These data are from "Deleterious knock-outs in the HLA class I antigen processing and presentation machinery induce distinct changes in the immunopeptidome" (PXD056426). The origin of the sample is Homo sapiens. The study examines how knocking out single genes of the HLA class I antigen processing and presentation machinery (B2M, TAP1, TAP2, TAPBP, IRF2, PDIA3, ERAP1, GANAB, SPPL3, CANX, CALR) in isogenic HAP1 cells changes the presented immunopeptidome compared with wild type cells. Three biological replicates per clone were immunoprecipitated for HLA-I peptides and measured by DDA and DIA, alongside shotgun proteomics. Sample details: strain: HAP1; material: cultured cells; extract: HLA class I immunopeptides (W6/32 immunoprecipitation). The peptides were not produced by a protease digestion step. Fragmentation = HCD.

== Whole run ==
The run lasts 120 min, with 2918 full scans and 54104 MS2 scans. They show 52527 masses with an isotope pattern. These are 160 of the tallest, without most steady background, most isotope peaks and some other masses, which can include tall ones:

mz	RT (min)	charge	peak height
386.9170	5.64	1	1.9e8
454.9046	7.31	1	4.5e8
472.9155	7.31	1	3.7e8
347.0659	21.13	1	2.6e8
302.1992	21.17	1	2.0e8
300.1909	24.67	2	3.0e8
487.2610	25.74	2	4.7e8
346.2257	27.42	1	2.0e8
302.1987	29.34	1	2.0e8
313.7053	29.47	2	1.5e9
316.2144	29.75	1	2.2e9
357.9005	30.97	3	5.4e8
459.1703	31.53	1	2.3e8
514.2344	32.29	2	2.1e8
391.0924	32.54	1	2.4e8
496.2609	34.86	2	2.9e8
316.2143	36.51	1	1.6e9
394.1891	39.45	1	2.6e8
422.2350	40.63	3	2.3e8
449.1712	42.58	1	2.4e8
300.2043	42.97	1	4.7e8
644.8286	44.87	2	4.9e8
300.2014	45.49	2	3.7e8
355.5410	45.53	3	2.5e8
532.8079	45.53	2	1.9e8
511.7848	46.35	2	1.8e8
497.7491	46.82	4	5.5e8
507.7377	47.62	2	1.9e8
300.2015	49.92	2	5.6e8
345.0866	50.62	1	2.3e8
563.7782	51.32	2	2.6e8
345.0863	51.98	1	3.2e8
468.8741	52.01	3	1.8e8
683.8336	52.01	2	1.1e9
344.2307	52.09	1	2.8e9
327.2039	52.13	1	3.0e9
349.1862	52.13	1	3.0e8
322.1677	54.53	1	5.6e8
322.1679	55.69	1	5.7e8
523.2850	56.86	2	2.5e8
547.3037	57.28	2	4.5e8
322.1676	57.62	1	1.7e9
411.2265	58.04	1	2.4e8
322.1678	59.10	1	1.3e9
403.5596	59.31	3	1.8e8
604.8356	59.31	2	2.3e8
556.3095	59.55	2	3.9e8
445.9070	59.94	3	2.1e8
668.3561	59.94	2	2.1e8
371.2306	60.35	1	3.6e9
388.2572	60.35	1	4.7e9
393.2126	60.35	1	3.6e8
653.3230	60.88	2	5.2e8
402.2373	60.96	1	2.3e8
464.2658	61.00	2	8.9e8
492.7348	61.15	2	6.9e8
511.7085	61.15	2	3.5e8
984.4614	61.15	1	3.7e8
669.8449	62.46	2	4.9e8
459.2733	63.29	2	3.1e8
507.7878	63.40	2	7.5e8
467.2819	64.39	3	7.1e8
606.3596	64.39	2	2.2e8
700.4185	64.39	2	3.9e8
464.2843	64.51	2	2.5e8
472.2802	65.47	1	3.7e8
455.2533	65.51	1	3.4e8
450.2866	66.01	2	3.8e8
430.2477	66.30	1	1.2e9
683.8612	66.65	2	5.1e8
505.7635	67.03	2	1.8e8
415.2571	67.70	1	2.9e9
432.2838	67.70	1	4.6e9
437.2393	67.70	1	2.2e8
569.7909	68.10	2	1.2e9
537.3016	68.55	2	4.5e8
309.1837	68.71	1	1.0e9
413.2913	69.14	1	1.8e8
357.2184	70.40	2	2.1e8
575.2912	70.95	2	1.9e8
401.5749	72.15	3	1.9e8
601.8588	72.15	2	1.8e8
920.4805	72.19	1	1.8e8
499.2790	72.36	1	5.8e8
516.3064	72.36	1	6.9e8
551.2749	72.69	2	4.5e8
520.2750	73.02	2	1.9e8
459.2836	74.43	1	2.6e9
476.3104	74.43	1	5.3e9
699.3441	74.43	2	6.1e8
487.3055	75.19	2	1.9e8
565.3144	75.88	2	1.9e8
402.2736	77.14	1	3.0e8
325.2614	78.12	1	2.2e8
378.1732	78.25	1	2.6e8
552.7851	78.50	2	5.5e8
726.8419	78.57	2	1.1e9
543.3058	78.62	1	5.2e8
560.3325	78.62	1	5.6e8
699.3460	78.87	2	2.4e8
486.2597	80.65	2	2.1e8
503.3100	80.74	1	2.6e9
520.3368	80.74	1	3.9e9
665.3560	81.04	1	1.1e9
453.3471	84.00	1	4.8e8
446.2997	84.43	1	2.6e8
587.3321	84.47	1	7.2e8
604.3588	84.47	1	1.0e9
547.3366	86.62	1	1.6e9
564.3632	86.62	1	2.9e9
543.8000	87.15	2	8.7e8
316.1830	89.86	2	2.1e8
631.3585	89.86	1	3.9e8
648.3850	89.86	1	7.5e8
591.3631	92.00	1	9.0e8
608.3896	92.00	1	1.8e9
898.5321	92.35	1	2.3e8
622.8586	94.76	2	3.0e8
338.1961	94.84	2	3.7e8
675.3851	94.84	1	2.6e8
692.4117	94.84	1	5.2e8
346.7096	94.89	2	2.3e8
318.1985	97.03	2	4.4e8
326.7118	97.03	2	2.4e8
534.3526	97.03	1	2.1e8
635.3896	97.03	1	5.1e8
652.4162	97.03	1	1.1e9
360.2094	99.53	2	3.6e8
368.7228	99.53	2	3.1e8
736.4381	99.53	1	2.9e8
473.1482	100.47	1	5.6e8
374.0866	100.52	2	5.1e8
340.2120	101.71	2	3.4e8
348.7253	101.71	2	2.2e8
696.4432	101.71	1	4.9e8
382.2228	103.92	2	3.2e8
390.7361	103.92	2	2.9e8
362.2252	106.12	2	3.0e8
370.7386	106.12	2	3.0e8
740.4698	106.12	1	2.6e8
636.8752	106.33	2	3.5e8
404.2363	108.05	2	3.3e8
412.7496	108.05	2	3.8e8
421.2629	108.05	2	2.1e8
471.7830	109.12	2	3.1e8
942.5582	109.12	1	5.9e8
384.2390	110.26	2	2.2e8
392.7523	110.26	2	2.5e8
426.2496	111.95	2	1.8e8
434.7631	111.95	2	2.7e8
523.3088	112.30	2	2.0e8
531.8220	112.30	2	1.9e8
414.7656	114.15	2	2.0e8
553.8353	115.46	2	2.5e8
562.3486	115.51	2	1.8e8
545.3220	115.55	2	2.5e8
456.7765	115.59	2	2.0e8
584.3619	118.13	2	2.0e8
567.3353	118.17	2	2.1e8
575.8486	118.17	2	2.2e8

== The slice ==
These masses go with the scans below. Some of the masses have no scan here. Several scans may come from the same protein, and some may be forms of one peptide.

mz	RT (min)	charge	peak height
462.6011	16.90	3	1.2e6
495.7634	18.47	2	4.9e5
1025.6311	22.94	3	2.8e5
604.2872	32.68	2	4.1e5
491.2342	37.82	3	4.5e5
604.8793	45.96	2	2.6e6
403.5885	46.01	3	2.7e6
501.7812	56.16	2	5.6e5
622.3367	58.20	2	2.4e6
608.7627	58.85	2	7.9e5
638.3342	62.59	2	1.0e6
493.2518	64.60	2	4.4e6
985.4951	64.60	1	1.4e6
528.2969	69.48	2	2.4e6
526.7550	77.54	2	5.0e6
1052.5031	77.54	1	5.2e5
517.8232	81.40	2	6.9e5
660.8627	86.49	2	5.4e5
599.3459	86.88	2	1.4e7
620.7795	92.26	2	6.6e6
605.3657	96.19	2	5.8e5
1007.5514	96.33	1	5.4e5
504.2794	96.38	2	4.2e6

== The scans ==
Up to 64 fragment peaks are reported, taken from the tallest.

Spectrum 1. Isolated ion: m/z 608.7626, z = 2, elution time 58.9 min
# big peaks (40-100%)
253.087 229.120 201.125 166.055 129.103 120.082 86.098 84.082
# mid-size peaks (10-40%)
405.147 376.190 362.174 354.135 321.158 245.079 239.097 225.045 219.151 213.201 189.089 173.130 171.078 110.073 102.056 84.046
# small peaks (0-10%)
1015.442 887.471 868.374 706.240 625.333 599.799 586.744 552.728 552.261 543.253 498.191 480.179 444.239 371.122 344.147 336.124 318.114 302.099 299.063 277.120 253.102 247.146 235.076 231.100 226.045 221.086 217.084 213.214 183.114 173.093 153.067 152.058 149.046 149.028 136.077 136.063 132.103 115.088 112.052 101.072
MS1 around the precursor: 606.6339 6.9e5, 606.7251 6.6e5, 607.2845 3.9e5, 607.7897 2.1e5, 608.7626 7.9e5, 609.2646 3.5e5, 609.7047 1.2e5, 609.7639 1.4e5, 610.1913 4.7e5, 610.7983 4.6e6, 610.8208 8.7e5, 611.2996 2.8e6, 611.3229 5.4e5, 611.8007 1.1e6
Annotation: 166.055 y1; 253.087 y2; 354.135 y3; 498.191 y5; 229.120 b2; 376.190 b3; 189.089 y2-CH4SO; 235.076 y2-H2O; 336.124 y3-H2O; 480.179 y5-H2O; 201.125 a2; 217.084 int(DE-CO); 219.151 int(FV-CO); 245.079 int(DE); 247.146 int(FV); 277.120 int(EF); 302.099 int(DEG); 344.147 int(VDE); 362.174 int(FVD); 84.046 imm E-H2O; 102.056 imm E; 120.082 imm F
Best hit: VEFVDEGSTSM(+15.99)
Confidence in the match: 99%
Source protein: E3 ubiquitin-protein ligase SHPRH (SHPRH, Q149N8)

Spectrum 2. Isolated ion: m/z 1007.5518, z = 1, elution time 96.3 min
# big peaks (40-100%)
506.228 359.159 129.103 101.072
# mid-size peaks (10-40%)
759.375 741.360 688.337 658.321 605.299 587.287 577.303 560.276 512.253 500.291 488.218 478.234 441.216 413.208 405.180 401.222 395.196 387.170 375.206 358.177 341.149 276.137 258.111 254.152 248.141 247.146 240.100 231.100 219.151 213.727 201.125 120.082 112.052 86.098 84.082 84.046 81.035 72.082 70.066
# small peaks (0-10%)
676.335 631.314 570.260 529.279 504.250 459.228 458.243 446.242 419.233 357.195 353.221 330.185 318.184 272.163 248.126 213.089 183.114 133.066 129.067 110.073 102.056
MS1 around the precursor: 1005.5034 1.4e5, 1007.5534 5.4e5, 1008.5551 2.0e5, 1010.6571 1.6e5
Annotation: 231.100 b2; 359.159 b3; 506.228 b4; 605.299 b5; 676.335 b6; 488.218 b4-H2O; 587.287 b5-H2O; 658.321 b6-H2O; 759.375 b7-H2O; 478.234 a4; 577.303 a5; 254.152 int(VAT-H2O); 272.163 int(VAT); 318.184 int(FVA); 375.206 int(QFV); 387.170 int(EQF-H2O); 405.180 int(EQF); 419.233 int(FVAT); 446.242 int(QFVA); 504.250 int(EQFV); 72.082 imm V; 84.046 imm E-H2O; 86.098 imm L/I; 101.072 imm Q; 102.056 imm E; 120.082 imm F
Best hit: TEQFVATVL
Confidence in the match: 99%
Source protein: Integrator complex assembly factor BRAT1 (BRAT1, Q6PJG6)

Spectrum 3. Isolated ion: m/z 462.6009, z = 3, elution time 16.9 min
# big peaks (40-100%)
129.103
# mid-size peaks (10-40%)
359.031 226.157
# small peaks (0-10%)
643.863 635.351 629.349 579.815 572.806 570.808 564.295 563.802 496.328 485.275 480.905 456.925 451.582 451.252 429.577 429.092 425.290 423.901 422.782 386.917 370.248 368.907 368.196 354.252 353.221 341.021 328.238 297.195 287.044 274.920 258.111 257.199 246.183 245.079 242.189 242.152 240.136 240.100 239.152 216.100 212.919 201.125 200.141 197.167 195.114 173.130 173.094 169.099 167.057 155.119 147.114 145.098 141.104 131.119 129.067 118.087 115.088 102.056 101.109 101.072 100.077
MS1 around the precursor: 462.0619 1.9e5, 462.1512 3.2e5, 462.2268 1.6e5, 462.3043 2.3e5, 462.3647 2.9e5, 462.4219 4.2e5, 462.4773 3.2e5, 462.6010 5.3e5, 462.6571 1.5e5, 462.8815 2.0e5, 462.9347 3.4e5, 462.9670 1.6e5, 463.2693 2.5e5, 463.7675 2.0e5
Annotation: 118.087 y1; 246.183 y2; 572.806 y9++; 629.349 y10++; 242.189 b2; 370.248 b3; 570.808 b9++; 100.077 y1-H2O; 485.275 y4-NH3; 563.802 y9-H2O++; 564.295 y9-NH3++; 353.221 b3-NH3; 101.109 a1; 456.925 p-NH3+++; 101.072 imm Q; 102.056 imm E
Best hit: KLQEQEKQQKV
Confidence in the match: 90%
Source protein: Sperm-associated antigen 7 (SPAG7, O75391)

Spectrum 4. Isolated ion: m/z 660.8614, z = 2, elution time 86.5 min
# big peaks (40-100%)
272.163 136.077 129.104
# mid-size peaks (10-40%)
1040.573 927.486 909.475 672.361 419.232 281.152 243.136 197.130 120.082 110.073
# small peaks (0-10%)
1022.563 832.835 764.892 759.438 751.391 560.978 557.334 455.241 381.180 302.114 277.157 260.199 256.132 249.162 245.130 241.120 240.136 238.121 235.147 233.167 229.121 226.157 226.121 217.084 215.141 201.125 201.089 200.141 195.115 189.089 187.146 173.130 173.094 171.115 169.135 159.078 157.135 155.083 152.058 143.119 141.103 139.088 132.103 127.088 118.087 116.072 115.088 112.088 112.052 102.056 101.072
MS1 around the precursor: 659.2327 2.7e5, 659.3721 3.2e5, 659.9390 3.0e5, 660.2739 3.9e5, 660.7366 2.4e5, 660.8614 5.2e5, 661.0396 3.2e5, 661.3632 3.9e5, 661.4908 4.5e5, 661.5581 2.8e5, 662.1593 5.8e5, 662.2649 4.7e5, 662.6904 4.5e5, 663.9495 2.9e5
Annotation: 118.087 y1; 281.152 y2; 557.334 b5; 672.361 b6; 927.486 b9; 1040.573 b10; 909.475 b9-H2O; 455.241 b9-H2O++; 1022.563 b10-H2O; 238.121 int(PGT-H2O); 256.132 int(PGT); 272.163 int(GTL); 136.077 imm Y
Best hit: KTVDLDPGTLYV
Confidence in the match: 90%
Source protein: Cationic amino acid transporter 3 (SLC7A3, Q8WY07)

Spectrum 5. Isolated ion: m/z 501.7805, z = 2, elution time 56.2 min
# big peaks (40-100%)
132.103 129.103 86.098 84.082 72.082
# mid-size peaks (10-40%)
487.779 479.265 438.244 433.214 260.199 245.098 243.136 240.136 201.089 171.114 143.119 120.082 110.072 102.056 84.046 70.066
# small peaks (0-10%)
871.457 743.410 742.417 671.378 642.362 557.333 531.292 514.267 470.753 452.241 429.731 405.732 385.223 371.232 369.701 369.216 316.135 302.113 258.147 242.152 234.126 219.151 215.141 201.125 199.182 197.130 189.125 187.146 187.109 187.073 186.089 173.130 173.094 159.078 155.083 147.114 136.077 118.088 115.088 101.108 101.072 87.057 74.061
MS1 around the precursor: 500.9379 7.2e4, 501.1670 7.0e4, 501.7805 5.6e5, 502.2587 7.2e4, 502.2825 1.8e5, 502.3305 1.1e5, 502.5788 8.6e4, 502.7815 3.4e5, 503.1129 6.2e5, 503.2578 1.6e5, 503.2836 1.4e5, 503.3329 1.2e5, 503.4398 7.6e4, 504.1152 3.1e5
Annotation: 132.103 y1; 371.232 b3; 557.333 b5; 671.378 b6; 742.417 b7; 871.457 b8; 243.136 y2-H2O; 101.108 a1; 72.082 imm V; 84.046 imm E-H2O; 84.082 imm K-NH3; 86.098 imm L/I; 87.057 imm N; 102.056 imm E; 743.410 b7 M+1
Best hit: KLESVNAEL
Confidence in the match: 98%
Source protein: Cyclic AMP-dependent transcription factor ATF-3 (ATF3, P18847)

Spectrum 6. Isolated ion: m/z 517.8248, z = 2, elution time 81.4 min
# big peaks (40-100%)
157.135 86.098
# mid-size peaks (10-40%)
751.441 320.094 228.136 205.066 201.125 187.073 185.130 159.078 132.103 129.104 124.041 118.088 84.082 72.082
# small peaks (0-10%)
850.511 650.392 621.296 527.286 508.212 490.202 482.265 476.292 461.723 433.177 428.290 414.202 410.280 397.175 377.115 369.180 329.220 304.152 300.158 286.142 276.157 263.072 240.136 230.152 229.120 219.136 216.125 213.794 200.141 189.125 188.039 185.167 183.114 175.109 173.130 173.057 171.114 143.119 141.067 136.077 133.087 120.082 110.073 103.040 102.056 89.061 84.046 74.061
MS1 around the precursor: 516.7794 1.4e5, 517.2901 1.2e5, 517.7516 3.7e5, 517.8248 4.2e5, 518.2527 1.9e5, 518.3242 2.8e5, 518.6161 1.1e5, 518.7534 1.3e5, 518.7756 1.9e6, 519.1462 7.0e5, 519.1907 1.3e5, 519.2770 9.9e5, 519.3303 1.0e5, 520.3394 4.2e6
Annotation: 118.088 y1; 175.109 y2; 276.157 y3; 650.392 y6; 751.441 y7; 850.511 y8; 185.130 b2; 157.135 a2; 141.067 int(TG-H2O); 159.078 int(TG); 173.130 int(VT-CO); 183.114 int(VT-H2O); 201.125 int(VT); 230.152 int(TK); 329.220 int(VTK); 428.290 int(VTKV); 476.292 int(TKVF); 72.082 imm V; 74.061 imm T; 84.082 imm K-NH3; 86.098 imm L/I; 120.082 imm F
Best hit: ALVTKVFTGV
Confidence in the match: 90%
Source protein: Cationic amino acid transporter 3 (SLC7A3, Q8WY07)

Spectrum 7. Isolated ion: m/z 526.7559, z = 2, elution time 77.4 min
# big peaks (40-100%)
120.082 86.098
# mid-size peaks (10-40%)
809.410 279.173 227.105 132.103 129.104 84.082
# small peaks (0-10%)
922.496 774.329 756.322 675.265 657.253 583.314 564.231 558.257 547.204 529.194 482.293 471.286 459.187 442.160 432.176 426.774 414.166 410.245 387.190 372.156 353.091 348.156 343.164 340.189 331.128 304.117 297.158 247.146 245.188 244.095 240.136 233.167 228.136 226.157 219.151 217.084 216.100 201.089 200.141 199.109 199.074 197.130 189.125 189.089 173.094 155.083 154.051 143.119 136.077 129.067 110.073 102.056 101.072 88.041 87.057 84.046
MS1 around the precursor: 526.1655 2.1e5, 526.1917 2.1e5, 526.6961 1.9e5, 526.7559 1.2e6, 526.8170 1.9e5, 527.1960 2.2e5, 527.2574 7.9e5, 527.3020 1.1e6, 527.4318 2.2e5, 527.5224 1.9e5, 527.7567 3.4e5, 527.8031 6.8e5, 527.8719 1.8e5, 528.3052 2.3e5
Annotation: 132.103 y1; 279.173 y2; 217.084 b2; 304.117 b3; 432.176 b4; 547.204 b5; 675.265 b6; 774.329 b7; 199.074 b2-H2O; 414.166 b4-H2O; 529.194 b5-H2O; 657.253 b6-H2O; 756.322 b7-H2O; 189.089 a2; 200.141 int(QV-CO); 216.100 int(SQ); 219.151 int(VF-CO); 228.136 int(QV); 244.095 int(QD); 247.146 int(VF); 331.128 int(SQD); 343.164 int(DQV); 372.156 int(QDQ); 459.187 int(SQDQ); 84.046 imm E-H2O; 86.098 imm L/I; 88.041 imm D; 101.072 imm Q; 102.056 imm E; 120.082 imm F
Best hit: SESQDQVFL
Confidence in the match: 99%
Source protein: Integrator complex subunit 1 (INTS1, Q8N201)

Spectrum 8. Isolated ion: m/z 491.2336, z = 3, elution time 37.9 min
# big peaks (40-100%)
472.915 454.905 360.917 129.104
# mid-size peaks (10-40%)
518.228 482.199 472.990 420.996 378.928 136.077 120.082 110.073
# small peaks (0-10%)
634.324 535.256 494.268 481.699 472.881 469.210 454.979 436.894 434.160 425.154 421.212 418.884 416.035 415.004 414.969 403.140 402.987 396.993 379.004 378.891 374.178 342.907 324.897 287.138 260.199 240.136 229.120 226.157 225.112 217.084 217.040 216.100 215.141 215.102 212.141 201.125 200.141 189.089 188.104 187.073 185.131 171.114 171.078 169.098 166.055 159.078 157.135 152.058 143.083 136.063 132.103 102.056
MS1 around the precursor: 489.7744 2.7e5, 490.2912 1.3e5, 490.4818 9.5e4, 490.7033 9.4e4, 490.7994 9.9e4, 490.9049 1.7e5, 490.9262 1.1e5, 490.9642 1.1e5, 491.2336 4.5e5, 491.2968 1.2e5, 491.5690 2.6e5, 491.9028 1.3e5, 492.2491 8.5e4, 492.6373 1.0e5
Annotation: 132.103 y1; 260.199 y2; 494.268 y4; 421.212 b3; 535.256 b4; 634.324 b5; 240.136 b2-H2O; 518.228 b4-NH3; 102.056 imm E; 136.077 imm Y
Best hit: KEYNVNDDSM(+15.99)KL
Confidence in the match: 90%
Source protein: Helicase-like transcription factor (HLTF, Q14527)

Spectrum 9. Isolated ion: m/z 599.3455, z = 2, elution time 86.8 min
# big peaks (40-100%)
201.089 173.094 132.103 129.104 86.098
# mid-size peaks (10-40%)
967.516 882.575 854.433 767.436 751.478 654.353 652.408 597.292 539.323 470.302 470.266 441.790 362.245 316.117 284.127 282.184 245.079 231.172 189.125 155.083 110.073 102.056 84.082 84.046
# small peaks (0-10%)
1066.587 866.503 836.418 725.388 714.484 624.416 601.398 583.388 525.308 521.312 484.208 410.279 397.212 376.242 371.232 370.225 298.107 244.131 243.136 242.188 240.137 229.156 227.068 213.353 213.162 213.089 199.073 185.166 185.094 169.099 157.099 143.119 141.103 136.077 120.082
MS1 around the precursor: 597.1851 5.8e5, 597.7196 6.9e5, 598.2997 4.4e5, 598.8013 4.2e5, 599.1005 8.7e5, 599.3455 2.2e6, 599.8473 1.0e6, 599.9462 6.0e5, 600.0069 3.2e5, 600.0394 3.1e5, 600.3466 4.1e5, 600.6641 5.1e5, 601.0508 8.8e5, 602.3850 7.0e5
Annotation: 132.103 y1; 231.172 y2; 601.398 y5; 714.484 y6; 882.575 y8; 441.790 y8++; 201.089 b2; 316.117 b3; 484.208 b5; 597.292 b6; 725.388 b7; 854.433 b8; 967.516 b9; 1066.587 b10; 213.162 y2-H2O; 583.388 y5-H2O; 298.107 b3-H2O; 836.418 b8-H2O; 173.094 a2; 141.103 int(PA-CO); 169.099 int(PA); 185.094 int(DP-CO); 213.089 int(DP); 227.068 int(ED-H2O); 242.188 int(LK); 243.136 int(EI); 245.079 int(ED); 282.184 int(PAL); 284.127 int(DPA); 371.232 int(LKE); 397.212 int(DPAL); 410.279 int(PALK); 470.302 int(KEIV); 539.323 int(PALKE); 652.408 int(PALKEI); 84.046 imm E-H2O; 84.082 imm K-NH3; 86.098 imm L/I; 102.056 imm E
Best hit: AEDPALKEIVL
Confidence in the match: 99%
Source protein: Centromere protein H (CENPH, Q9H3R5)

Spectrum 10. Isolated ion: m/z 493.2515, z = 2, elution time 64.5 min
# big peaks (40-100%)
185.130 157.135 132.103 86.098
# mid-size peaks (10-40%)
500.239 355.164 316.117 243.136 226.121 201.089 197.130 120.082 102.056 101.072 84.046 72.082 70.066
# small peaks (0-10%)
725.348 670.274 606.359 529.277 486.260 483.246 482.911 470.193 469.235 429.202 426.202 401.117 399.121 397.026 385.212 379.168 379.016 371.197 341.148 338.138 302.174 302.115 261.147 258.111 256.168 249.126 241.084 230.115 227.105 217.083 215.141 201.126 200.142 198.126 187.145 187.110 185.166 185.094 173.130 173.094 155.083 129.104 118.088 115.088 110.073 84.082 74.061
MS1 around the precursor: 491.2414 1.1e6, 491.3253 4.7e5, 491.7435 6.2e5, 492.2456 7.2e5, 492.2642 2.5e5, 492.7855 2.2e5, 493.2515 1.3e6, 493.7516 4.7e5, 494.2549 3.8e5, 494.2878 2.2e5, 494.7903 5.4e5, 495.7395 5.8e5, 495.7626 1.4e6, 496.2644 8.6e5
Annotation: 132.103 y1; 261.147 y2; 486.260 y4; 185.130 b2; 256.168 b3; 385.212 b4; 500.239 b5; 725.348 b7; 243.136 y2-H2O; 371.197 y3-H2O; 469.235 y4-NH3; 157.135 a2; 173.094 int(AE-CO); 198.126 int(PQ-CO); 201.089 int(AE); 226.121 int(PQ); 230.115 int(QE-CO); 258.111 int(QE); 316.117 int(AED); 341.148 int(DPQ); 355.164 int(PQE); 429.202 int(LAED); 470.193 int(EDPQ); 70.066 imm P; 84.046 imm E-H2O; 86.098 imm L/I; 101.072 imm Q; 102.056 imm E
Best hit: ALAEDPQEL
Confidence in the match: 99%
Source protein: Cell division cycle and apoptosis regulator protein 1 (CCAR1, Q8IX12)

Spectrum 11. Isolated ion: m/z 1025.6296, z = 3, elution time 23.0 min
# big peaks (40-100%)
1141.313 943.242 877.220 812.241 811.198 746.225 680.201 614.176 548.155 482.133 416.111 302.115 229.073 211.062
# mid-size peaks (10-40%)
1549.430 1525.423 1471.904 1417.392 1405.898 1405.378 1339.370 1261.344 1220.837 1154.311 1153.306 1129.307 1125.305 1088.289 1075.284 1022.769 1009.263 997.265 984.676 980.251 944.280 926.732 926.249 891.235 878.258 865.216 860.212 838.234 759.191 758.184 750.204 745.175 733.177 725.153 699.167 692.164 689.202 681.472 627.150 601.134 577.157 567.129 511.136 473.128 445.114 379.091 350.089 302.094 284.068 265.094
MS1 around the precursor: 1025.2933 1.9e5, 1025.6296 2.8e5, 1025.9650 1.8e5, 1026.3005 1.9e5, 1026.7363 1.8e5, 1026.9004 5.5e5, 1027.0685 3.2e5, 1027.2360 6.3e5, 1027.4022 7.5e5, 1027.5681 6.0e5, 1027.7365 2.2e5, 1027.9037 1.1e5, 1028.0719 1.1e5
Annotation: none made
Best hit: unknown

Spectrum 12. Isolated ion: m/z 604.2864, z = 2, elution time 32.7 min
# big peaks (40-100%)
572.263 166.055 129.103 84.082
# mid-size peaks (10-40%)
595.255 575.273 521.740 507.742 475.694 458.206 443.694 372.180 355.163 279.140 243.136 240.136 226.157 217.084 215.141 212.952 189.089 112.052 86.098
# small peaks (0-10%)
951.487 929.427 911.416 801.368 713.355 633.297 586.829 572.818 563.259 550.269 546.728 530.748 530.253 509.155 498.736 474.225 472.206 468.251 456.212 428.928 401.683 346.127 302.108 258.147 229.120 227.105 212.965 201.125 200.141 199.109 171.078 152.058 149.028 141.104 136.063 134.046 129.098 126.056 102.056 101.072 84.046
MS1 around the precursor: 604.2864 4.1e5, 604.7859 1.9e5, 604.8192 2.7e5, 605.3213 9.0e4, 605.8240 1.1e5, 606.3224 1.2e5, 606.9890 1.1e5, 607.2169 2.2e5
Annotation: 166.055 y1; 279.140 y2; 633.297 y5; 217.084 b2; 346.127 b3; 474.225 b4; 575.273 b5; 801.368 b7; 929.427 b8; 215.141 y2-CH4SO; 456.212 b4-H2O; 911.416 b8-H2O; 189.089 a2; 355.163 int(PEQ); 468.251 int(PEQI); 84.046 imm E-H2O; 84.082 imm K-NH3; 86.098 imm L/I; 101.072 imm Q; 102.056 imm E
Best hit: SEEKTPEQIM(+15.99)
Confidence in the match: 99%
Source protein: Centromere protein H (CENPH, Q9H3R5)

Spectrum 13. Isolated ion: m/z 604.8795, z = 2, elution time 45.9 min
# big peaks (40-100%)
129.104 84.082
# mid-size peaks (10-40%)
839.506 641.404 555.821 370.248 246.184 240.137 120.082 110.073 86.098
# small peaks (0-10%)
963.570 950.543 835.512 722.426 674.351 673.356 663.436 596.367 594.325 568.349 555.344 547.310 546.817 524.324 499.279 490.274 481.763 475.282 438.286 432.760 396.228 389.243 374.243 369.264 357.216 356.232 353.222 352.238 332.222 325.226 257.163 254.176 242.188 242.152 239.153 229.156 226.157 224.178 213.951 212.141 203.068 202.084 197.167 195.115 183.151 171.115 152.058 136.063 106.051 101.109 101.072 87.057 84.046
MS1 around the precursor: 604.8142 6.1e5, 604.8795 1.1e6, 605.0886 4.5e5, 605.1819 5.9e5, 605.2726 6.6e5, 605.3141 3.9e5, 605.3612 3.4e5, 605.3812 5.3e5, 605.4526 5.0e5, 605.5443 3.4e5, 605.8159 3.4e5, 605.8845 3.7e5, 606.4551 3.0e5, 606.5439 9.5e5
Annotation: 246.184 y2; 374.243 y3; 641.404 y6; 839.506 y8; 242.188 b2; 370.248 b3; 568.349 b5; 722.426 b7; 835.512 b8; 963.570 b9; 229.156 y2-NH3; 356.232 y3-H2O; 357.216 y3-NH3; 950.543 y9-NH3; 475.282 y9-H2O++; 224.178 b2-H2O; 352.238 b3-H2O; 353.222 b3-NH3; 101.109 a1; 596.367 p-NH3++; 396.228 int(PGIQ); 524.324 int(PGIQK); 594.325 int(PTPGIQ); 84.046 imm Q-NH3; 84.082 imm K-NH3; 86.098 imm L/I; 101.072 imm Q
Best hit: KLQPTPGIQKV
Confidence in the match: 99%
Source protein: Ectopic P granules protein 5 homolog (EPG5, Q9HCE0)

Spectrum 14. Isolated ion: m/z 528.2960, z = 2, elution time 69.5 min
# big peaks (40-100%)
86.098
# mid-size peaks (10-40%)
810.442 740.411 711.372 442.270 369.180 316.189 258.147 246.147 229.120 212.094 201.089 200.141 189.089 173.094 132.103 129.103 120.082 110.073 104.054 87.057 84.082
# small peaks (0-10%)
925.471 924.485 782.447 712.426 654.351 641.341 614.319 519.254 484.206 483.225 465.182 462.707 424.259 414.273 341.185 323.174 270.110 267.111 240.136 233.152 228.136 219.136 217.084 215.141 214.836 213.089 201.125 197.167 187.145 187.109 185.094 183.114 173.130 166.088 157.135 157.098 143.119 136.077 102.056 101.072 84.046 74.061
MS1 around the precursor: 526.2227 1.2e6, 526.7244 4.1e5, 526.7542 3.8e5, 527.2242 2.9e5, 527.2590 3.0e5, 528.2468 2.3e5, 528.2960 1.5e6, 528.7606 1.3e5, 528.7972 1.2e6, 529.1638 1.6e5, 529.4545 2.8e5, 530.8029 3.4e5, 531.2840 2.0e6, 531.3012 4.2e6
Annotation: 132.103 y1; 246.147 y2; 614.319 y6; 258.147 b2; 442.270 b4; 654.351 b6; 711.372 b7; 810.442 b8; 924.485 b9; 228.136 y2-H2O; 229.120 y2-NH3; 240.136 b2-H2O; 424.259 b4-H2O; 414.273 a4; 782.447 a8; 270.110 int(PDG); 369.180 int(PDGV); 483.225 int(PDGVN); 84.046 imm E-H2O; 84.082 imm K-NH3; 86.098 imm L/I; 87.057 imm N; 102.056 imm E
Best hit: KEALPDGVNI
Confidence in the match: 99%
Source protein: DNA polymerase epsilon subunit 3 (POLE3, Q9NRF9)

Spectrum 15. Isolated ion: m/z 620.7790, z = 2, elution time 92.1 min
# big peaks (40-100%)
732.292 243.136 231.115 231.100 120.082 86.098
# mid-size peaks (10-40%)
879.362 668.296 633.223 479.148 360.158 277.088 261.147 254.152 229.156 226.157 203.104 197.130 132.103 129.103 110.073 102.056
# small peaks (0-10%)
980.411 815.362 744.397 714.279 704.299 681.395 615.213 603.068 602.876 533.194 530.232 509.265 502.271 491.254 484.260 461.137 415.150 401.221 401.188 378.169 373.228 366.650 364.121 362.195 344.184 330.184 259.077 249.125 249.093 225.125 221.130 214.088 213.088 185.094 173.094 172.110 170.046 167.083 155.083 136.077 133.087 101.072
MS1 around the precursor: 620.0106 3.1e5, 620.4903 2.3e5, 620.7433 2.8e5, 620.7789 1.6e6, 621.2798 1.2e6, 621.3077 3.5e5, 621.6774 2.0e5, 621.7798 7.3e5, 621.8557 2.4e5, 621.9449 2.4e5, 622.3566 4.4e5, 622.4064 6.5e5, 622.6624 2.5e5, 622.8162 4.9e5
Annotation: 132.103 y1; 261.147 y2; 362.195 y3; 509.265 y4; 277.088 b2; 364.121 b3; 479.148 b4; 633.223 b6; 732.292 b7; 879.362 b8; 980.411 b9; 243.136 y2-H2O; 344.184 y3-H2O; 491.254 y4-H2O; 744.397 y7-H2O; 213.088 b2-CH4SO; 259.077 b2-H2O; 415.150 b4-CH4SO; 461.137 b4-H2O; 615.213 b6-H2O; 668.296 b7-CH4SO; 714.279 b7-H2O; 815.362 b8-CH4SO; 249.093 a2; 704.299 a7; 155.083 int(PG); 203.104 int(TE-CO); 221.130 int(FT-CO); 231.100 int(TE); 231.115 int(FT-H2O); 249.125 int(FT); 254.152 int(PGV); 360.158 int(FTE-H2O); 378.169 int(FTE); 401.221 int(PGVF); 502.271 int(PGVFT); 86.098 imm L/I; 102.056 imm E; 120.082 imm F
Best hit: M(+15.99)ESDPGVFTEL
Confidence in the match: 99%
Source protein: Ubiquitin carboxyl-terminal hydrolase isozyme L5 (UCHL5, Q9Y5K5)

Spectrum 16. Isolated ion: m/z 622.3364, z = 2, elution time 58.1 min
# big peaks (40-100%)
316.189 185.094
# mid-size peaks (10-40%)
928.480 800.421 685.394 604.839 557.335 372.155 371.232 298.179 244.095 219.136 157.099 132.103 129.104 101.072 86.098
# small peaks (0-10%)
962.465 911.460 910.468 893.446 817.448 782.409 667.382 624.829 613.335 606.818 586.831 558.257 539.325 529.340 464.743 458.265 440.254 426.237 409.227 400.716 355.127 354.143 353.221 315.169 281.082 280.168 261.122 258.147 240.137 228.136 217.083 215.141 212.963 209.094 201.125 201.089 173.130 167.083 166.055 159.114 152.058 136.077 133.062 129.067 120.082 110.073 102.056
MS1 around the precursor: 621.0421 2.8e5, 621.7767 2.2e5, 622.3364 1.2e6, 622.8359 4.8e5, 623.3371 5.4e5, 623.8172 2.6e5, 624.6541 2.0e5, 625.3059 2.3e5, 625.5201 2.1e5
Annotation: 132.103 y1; 219.136 y2; 316.189 y3; 258.147 b2; 371.232 b3; 458.265 b4; 557.335 b5; 685.394 b6; 800.421 b7; 400.716 b7++; 928.480 b8; 464.743 b8++; 201.125 y2-H2O; 298.179 y3-H2O; 426.237 y4-H2O; 240.137 b2-H2O; 353.221 b3-H2O; 440.254 b4-H2O; 539.325 b5-H2O; 667.382 b6-H2O; 782.409 b7-H2O; 910.468 b8-H2O; 911.460 b8-NH3; 529.340 a5; 613.335 p-H2O++; 157.099 int(PS-CO); 167.083 int(PS-H2O); 185.094 int(PS); 228.136 int(VQ); 244.095 int(QD); 315.169 int(SVQ); 372.155 int(QDQ); 86.098 imm L/I; 101.072 imm Q; 102.056 imm E
Best hit: KELSVQDQPSL
Confidence in the match: 99%
Source protein: CCR4-NOT transcription complex subunit 4 (CNOT4, O95628)

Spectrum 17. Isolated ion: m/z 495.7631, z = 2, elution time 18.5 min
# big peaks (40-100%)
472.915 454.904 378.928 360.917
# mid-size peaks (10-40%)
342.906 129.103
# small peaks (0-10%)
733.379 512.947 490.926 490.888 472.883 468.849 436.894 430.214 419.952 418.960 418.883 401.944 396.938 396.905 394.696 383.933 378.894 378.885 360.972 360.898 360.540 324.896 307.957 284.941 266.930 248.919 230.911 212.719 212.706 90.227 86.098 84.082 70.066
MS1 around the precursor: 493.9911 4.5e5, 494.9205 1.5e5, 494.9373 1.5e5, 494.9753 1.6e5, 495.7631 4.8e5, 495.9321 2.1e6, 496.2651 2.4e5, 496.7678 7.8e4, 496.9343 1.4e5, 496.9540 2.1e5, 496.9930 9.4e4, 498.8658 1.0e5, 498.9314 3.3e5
Annotation: 733.379 y7; 394.696 b7++; 430.214 b8++; 84.082 imm K-NH3; 86.098 imm L/I
Best hit: KEAESKDAL
Confidence in the match: 90%
Source protein: WD repeat and FYVE domain-containing protein 3 (WDFY3, Q8IZQ1)

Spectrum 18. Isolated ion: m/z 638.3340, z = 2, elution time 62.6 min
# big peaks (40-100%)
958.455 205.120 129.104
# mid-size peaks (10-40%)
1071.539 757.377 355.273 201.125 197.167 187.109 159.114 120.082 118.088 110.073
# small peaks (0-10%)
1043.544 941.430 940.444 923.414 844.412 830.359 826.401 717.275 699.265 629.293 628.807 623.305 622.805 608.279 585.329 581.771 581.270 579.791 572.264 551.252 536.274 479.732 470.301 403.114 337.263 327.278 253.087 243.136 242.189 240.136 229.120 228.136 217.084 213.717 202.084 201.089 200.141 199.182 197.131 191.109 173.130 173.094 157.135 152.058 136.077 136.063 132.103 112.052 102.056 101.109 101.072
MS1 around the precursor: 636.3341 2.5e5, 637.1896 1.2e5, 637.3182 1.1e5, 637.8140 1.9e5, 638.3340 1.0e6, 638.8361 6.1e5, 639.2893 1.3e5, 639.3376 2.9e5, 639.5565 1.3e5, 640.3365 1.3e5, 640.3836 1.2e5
Annotation: 118.088 y1; 205.120 y2; 242.189 b2; 355.273 b3; 470.301 b4; 585.329 b5; 757.377 b7; 844.412 b8; 958.455 b9; 479.732 b9++; 1071.539 b10; 536.274 b10++; 579.791 b11++; 187.109 y2-H2O; 337.263 b3-H2O; 826.401 b8-H2O; 940.444 b9-H2O; 941.430 b9-NH3; 101.109 a1; 327.278 a3; 1043.544 a10; 173.130 int(LS-CO); 200.141 int(NL-CO); 201.125 int(LS); 202.084 int(SN); 228.136 int(NL); 229.120 int(ID); 403.114 int(DDGD)
Best hit: KIIDDGDSNLSV
Confidence in the match: 99%
Source protein: RANBP2-like and GRIP domain-containing protein 5/6 (RGPD5, Q99666) (or a close relative)

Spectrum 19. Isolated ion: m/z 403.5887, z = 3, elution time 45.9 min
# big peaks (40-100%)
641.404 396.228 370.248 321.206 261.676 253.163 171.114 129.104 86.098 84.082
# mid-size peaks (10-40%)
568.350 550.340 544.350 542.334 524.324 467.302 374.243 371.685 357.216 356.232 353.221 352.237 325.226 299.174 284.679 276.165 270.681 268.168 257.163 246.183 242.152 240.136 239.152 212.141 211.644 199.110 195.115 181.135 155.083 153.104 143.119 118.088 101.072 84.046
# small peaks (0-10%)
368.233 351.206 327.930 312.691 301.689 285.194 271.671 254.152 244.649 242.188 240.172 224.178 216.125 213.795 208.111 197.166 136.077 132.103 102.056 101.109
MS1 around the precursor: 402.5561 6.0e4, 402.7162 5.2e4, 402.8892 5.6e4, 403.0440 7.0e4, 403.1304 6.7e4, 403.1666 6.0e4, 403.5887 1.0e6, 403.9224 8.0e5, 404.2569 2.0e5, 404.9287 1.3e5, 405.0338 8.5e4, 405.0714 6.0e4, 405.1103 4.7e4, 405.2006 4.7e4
The same neutral mass as scan 13, in a different charge state and at about the same time. The peaks in common include scan 13's b2, b3, b5, y2, y3 and y6.
Annotation: 118.088 y1; 246.183 y2; 374.243 y3; 544.350 y5; 641.404 y6; 321.206 y6++; 242.188 b2; 370.248 b3; 467.302 b4; 568.350 b5; 284.679 b5++; 356.232 y3-H2O; 357.216 y3-NH3; 312.691 y6-NH3++; 224.178 b2-H2O; 352.237 b3-H2O; 353.221 b3-NH3; 550.340 b5-H2O; 276.165 b5-NH3++; 101.109 a1; 268.168 int(PGI); 299.174 int(GIQ); 396.228 int(PGIQ); 524.324 int(PGIQK); 84.046 imm Q-NH3; 84.082 imm K-NH3; 86.098 imm L/I; 101.072 imm Q
Best hit: KLQPTPGIQKV
Confidence in the match: 99%
Source protein: Ectopic P granules protein 5 homolog (EPG5, Q9HCE0)

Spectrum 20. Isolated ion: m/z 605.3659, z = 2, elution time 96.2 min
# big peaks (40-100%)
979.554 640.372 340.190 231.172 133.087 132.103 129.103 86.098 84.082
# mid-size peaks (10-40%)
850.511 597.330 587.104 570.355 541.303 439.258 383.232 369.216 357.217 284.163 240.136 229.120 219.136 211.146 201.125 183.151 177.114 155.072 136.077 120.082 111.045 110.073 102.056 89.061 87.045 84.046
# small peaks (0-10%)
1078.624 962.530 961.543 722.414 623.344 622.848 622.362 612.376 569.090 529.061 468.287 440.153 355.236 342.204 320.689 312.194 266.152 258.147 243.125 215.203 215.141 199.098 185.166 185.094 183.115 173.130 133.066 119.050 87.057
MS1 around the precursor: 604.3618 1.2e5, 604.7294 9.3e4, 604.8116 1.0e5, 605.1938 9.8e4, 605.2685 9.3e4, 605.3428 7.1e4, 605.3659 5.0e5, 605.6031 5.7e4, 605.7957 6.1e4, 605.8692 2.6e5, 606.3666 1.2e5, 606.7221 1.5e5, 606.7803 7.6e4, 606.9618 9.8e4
Annotation: 132.103 y1; 231.172 y2; 570.355 y5; 258.147 b2; 541.303 b5; 640.372 b6; 320.689 b6++; 369.216 b7++; 850.511 b8; 979.554 b9; 1078.624 b10; 342.204 y3-H2O; 240.136 b2-H2O; 622.362 b6-H2O; 623.344 b6-NH3; 961.543 b9-H2O; 962.530 b9-NH3; 612.376 a6; 266.152 int(PSV-H2O); 284.163 int(PSV); 340.190 int(PIE); 383.232 int(PSVV); 439.258 int(VPIE); 84.046 imm E-H2O; 84.082 imm K-NH3; 86.098 imm L/I; 102.056 imm E
Best hit: KEPSVVPIEVL
Confidence in the match: 99%
Source protein: Integrator complex subunit 1 (INTS1, Q8N201)

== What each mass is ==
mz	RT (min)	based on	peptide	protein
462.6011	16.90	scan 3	KLQEQEKQQKV	SPAG7
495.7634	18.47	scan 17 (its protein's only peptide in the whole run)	KEAESKDAL	WDFY3 (rests on one peptide)
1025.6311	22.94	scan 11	no label	-
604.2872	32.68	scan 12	SEEKTPEQIM(+15.99)	CENPH
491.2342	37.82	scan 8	KEYNVNDDSM(+15.99)KL	HLTF
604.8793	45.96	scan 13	KLQPTPGIQKV	EPG5
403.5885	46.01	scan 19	KLQPTPGIQKV	EPG5
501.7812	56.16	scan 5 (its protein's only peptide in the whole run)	KLESVNAEL	ATF3 (rests on one peptide)
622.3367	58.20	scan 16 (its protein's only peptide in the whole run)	KELSVQDQPSL	CNOT4 (rests on one peptide)
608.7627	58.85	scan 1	VEFVDEGSTSM(+15.99)	SHPRH
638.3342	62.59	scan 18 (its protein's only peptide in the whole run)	KIIDDGDSNLSV	RGPD5 (or a close relative) (rests on one peptide)
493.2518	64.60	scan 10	ALAEDPQEL	CCAR1
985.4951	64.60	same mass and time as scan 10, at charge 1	ALAEDPQEL	CCAR1
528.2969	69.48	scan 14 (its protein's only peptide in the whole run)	KEALPDGVNI	POLE3 (rests on one peptide)
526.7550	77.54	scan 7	SESQDQVFL	INTS1
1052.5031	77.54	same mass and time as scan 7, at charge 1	SESQDQVFL	INTS1
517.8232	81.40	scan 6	ALVTKVFTGV	SLC7A3
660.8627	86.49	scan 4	KTVDLDPGTLYV	SLC7A3
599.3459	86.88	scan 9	AEDPALKEIVL	CENPH
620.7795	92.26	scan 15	M(+15.99)ESDPGVFTEL	UCHL5
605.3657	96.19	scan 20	KEPSVVPIEVL	INTS1
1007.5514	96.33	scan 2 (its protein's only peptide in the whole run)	TEQFVATVL	BRAT1 (rests on one peptide)
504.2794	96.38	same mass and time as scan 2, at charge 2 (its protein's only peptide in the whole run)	TEQFVATVL	BRAT1 (rests on one peptide)

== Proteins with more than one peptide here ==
- Scans 4 and 6: 2 peptides of Cationic amino acid transporter 3 (SLC7A3, Q8WY07). These scans cover residues 187-196 and 605-616 of its 619 residues.
- Scans 7 and 20: 2 peptides of Integrator complex subunit 1 (INTS1, Q8N201). These scans cover residues 108-118 and 1144-1152 of its 2190 residues.
- Scans 9 and 12: 2 peptides of Centromere protein H (CENPH, Q9H3R5). These scans cover residues 64-73 and 228-238 of its 247 residues.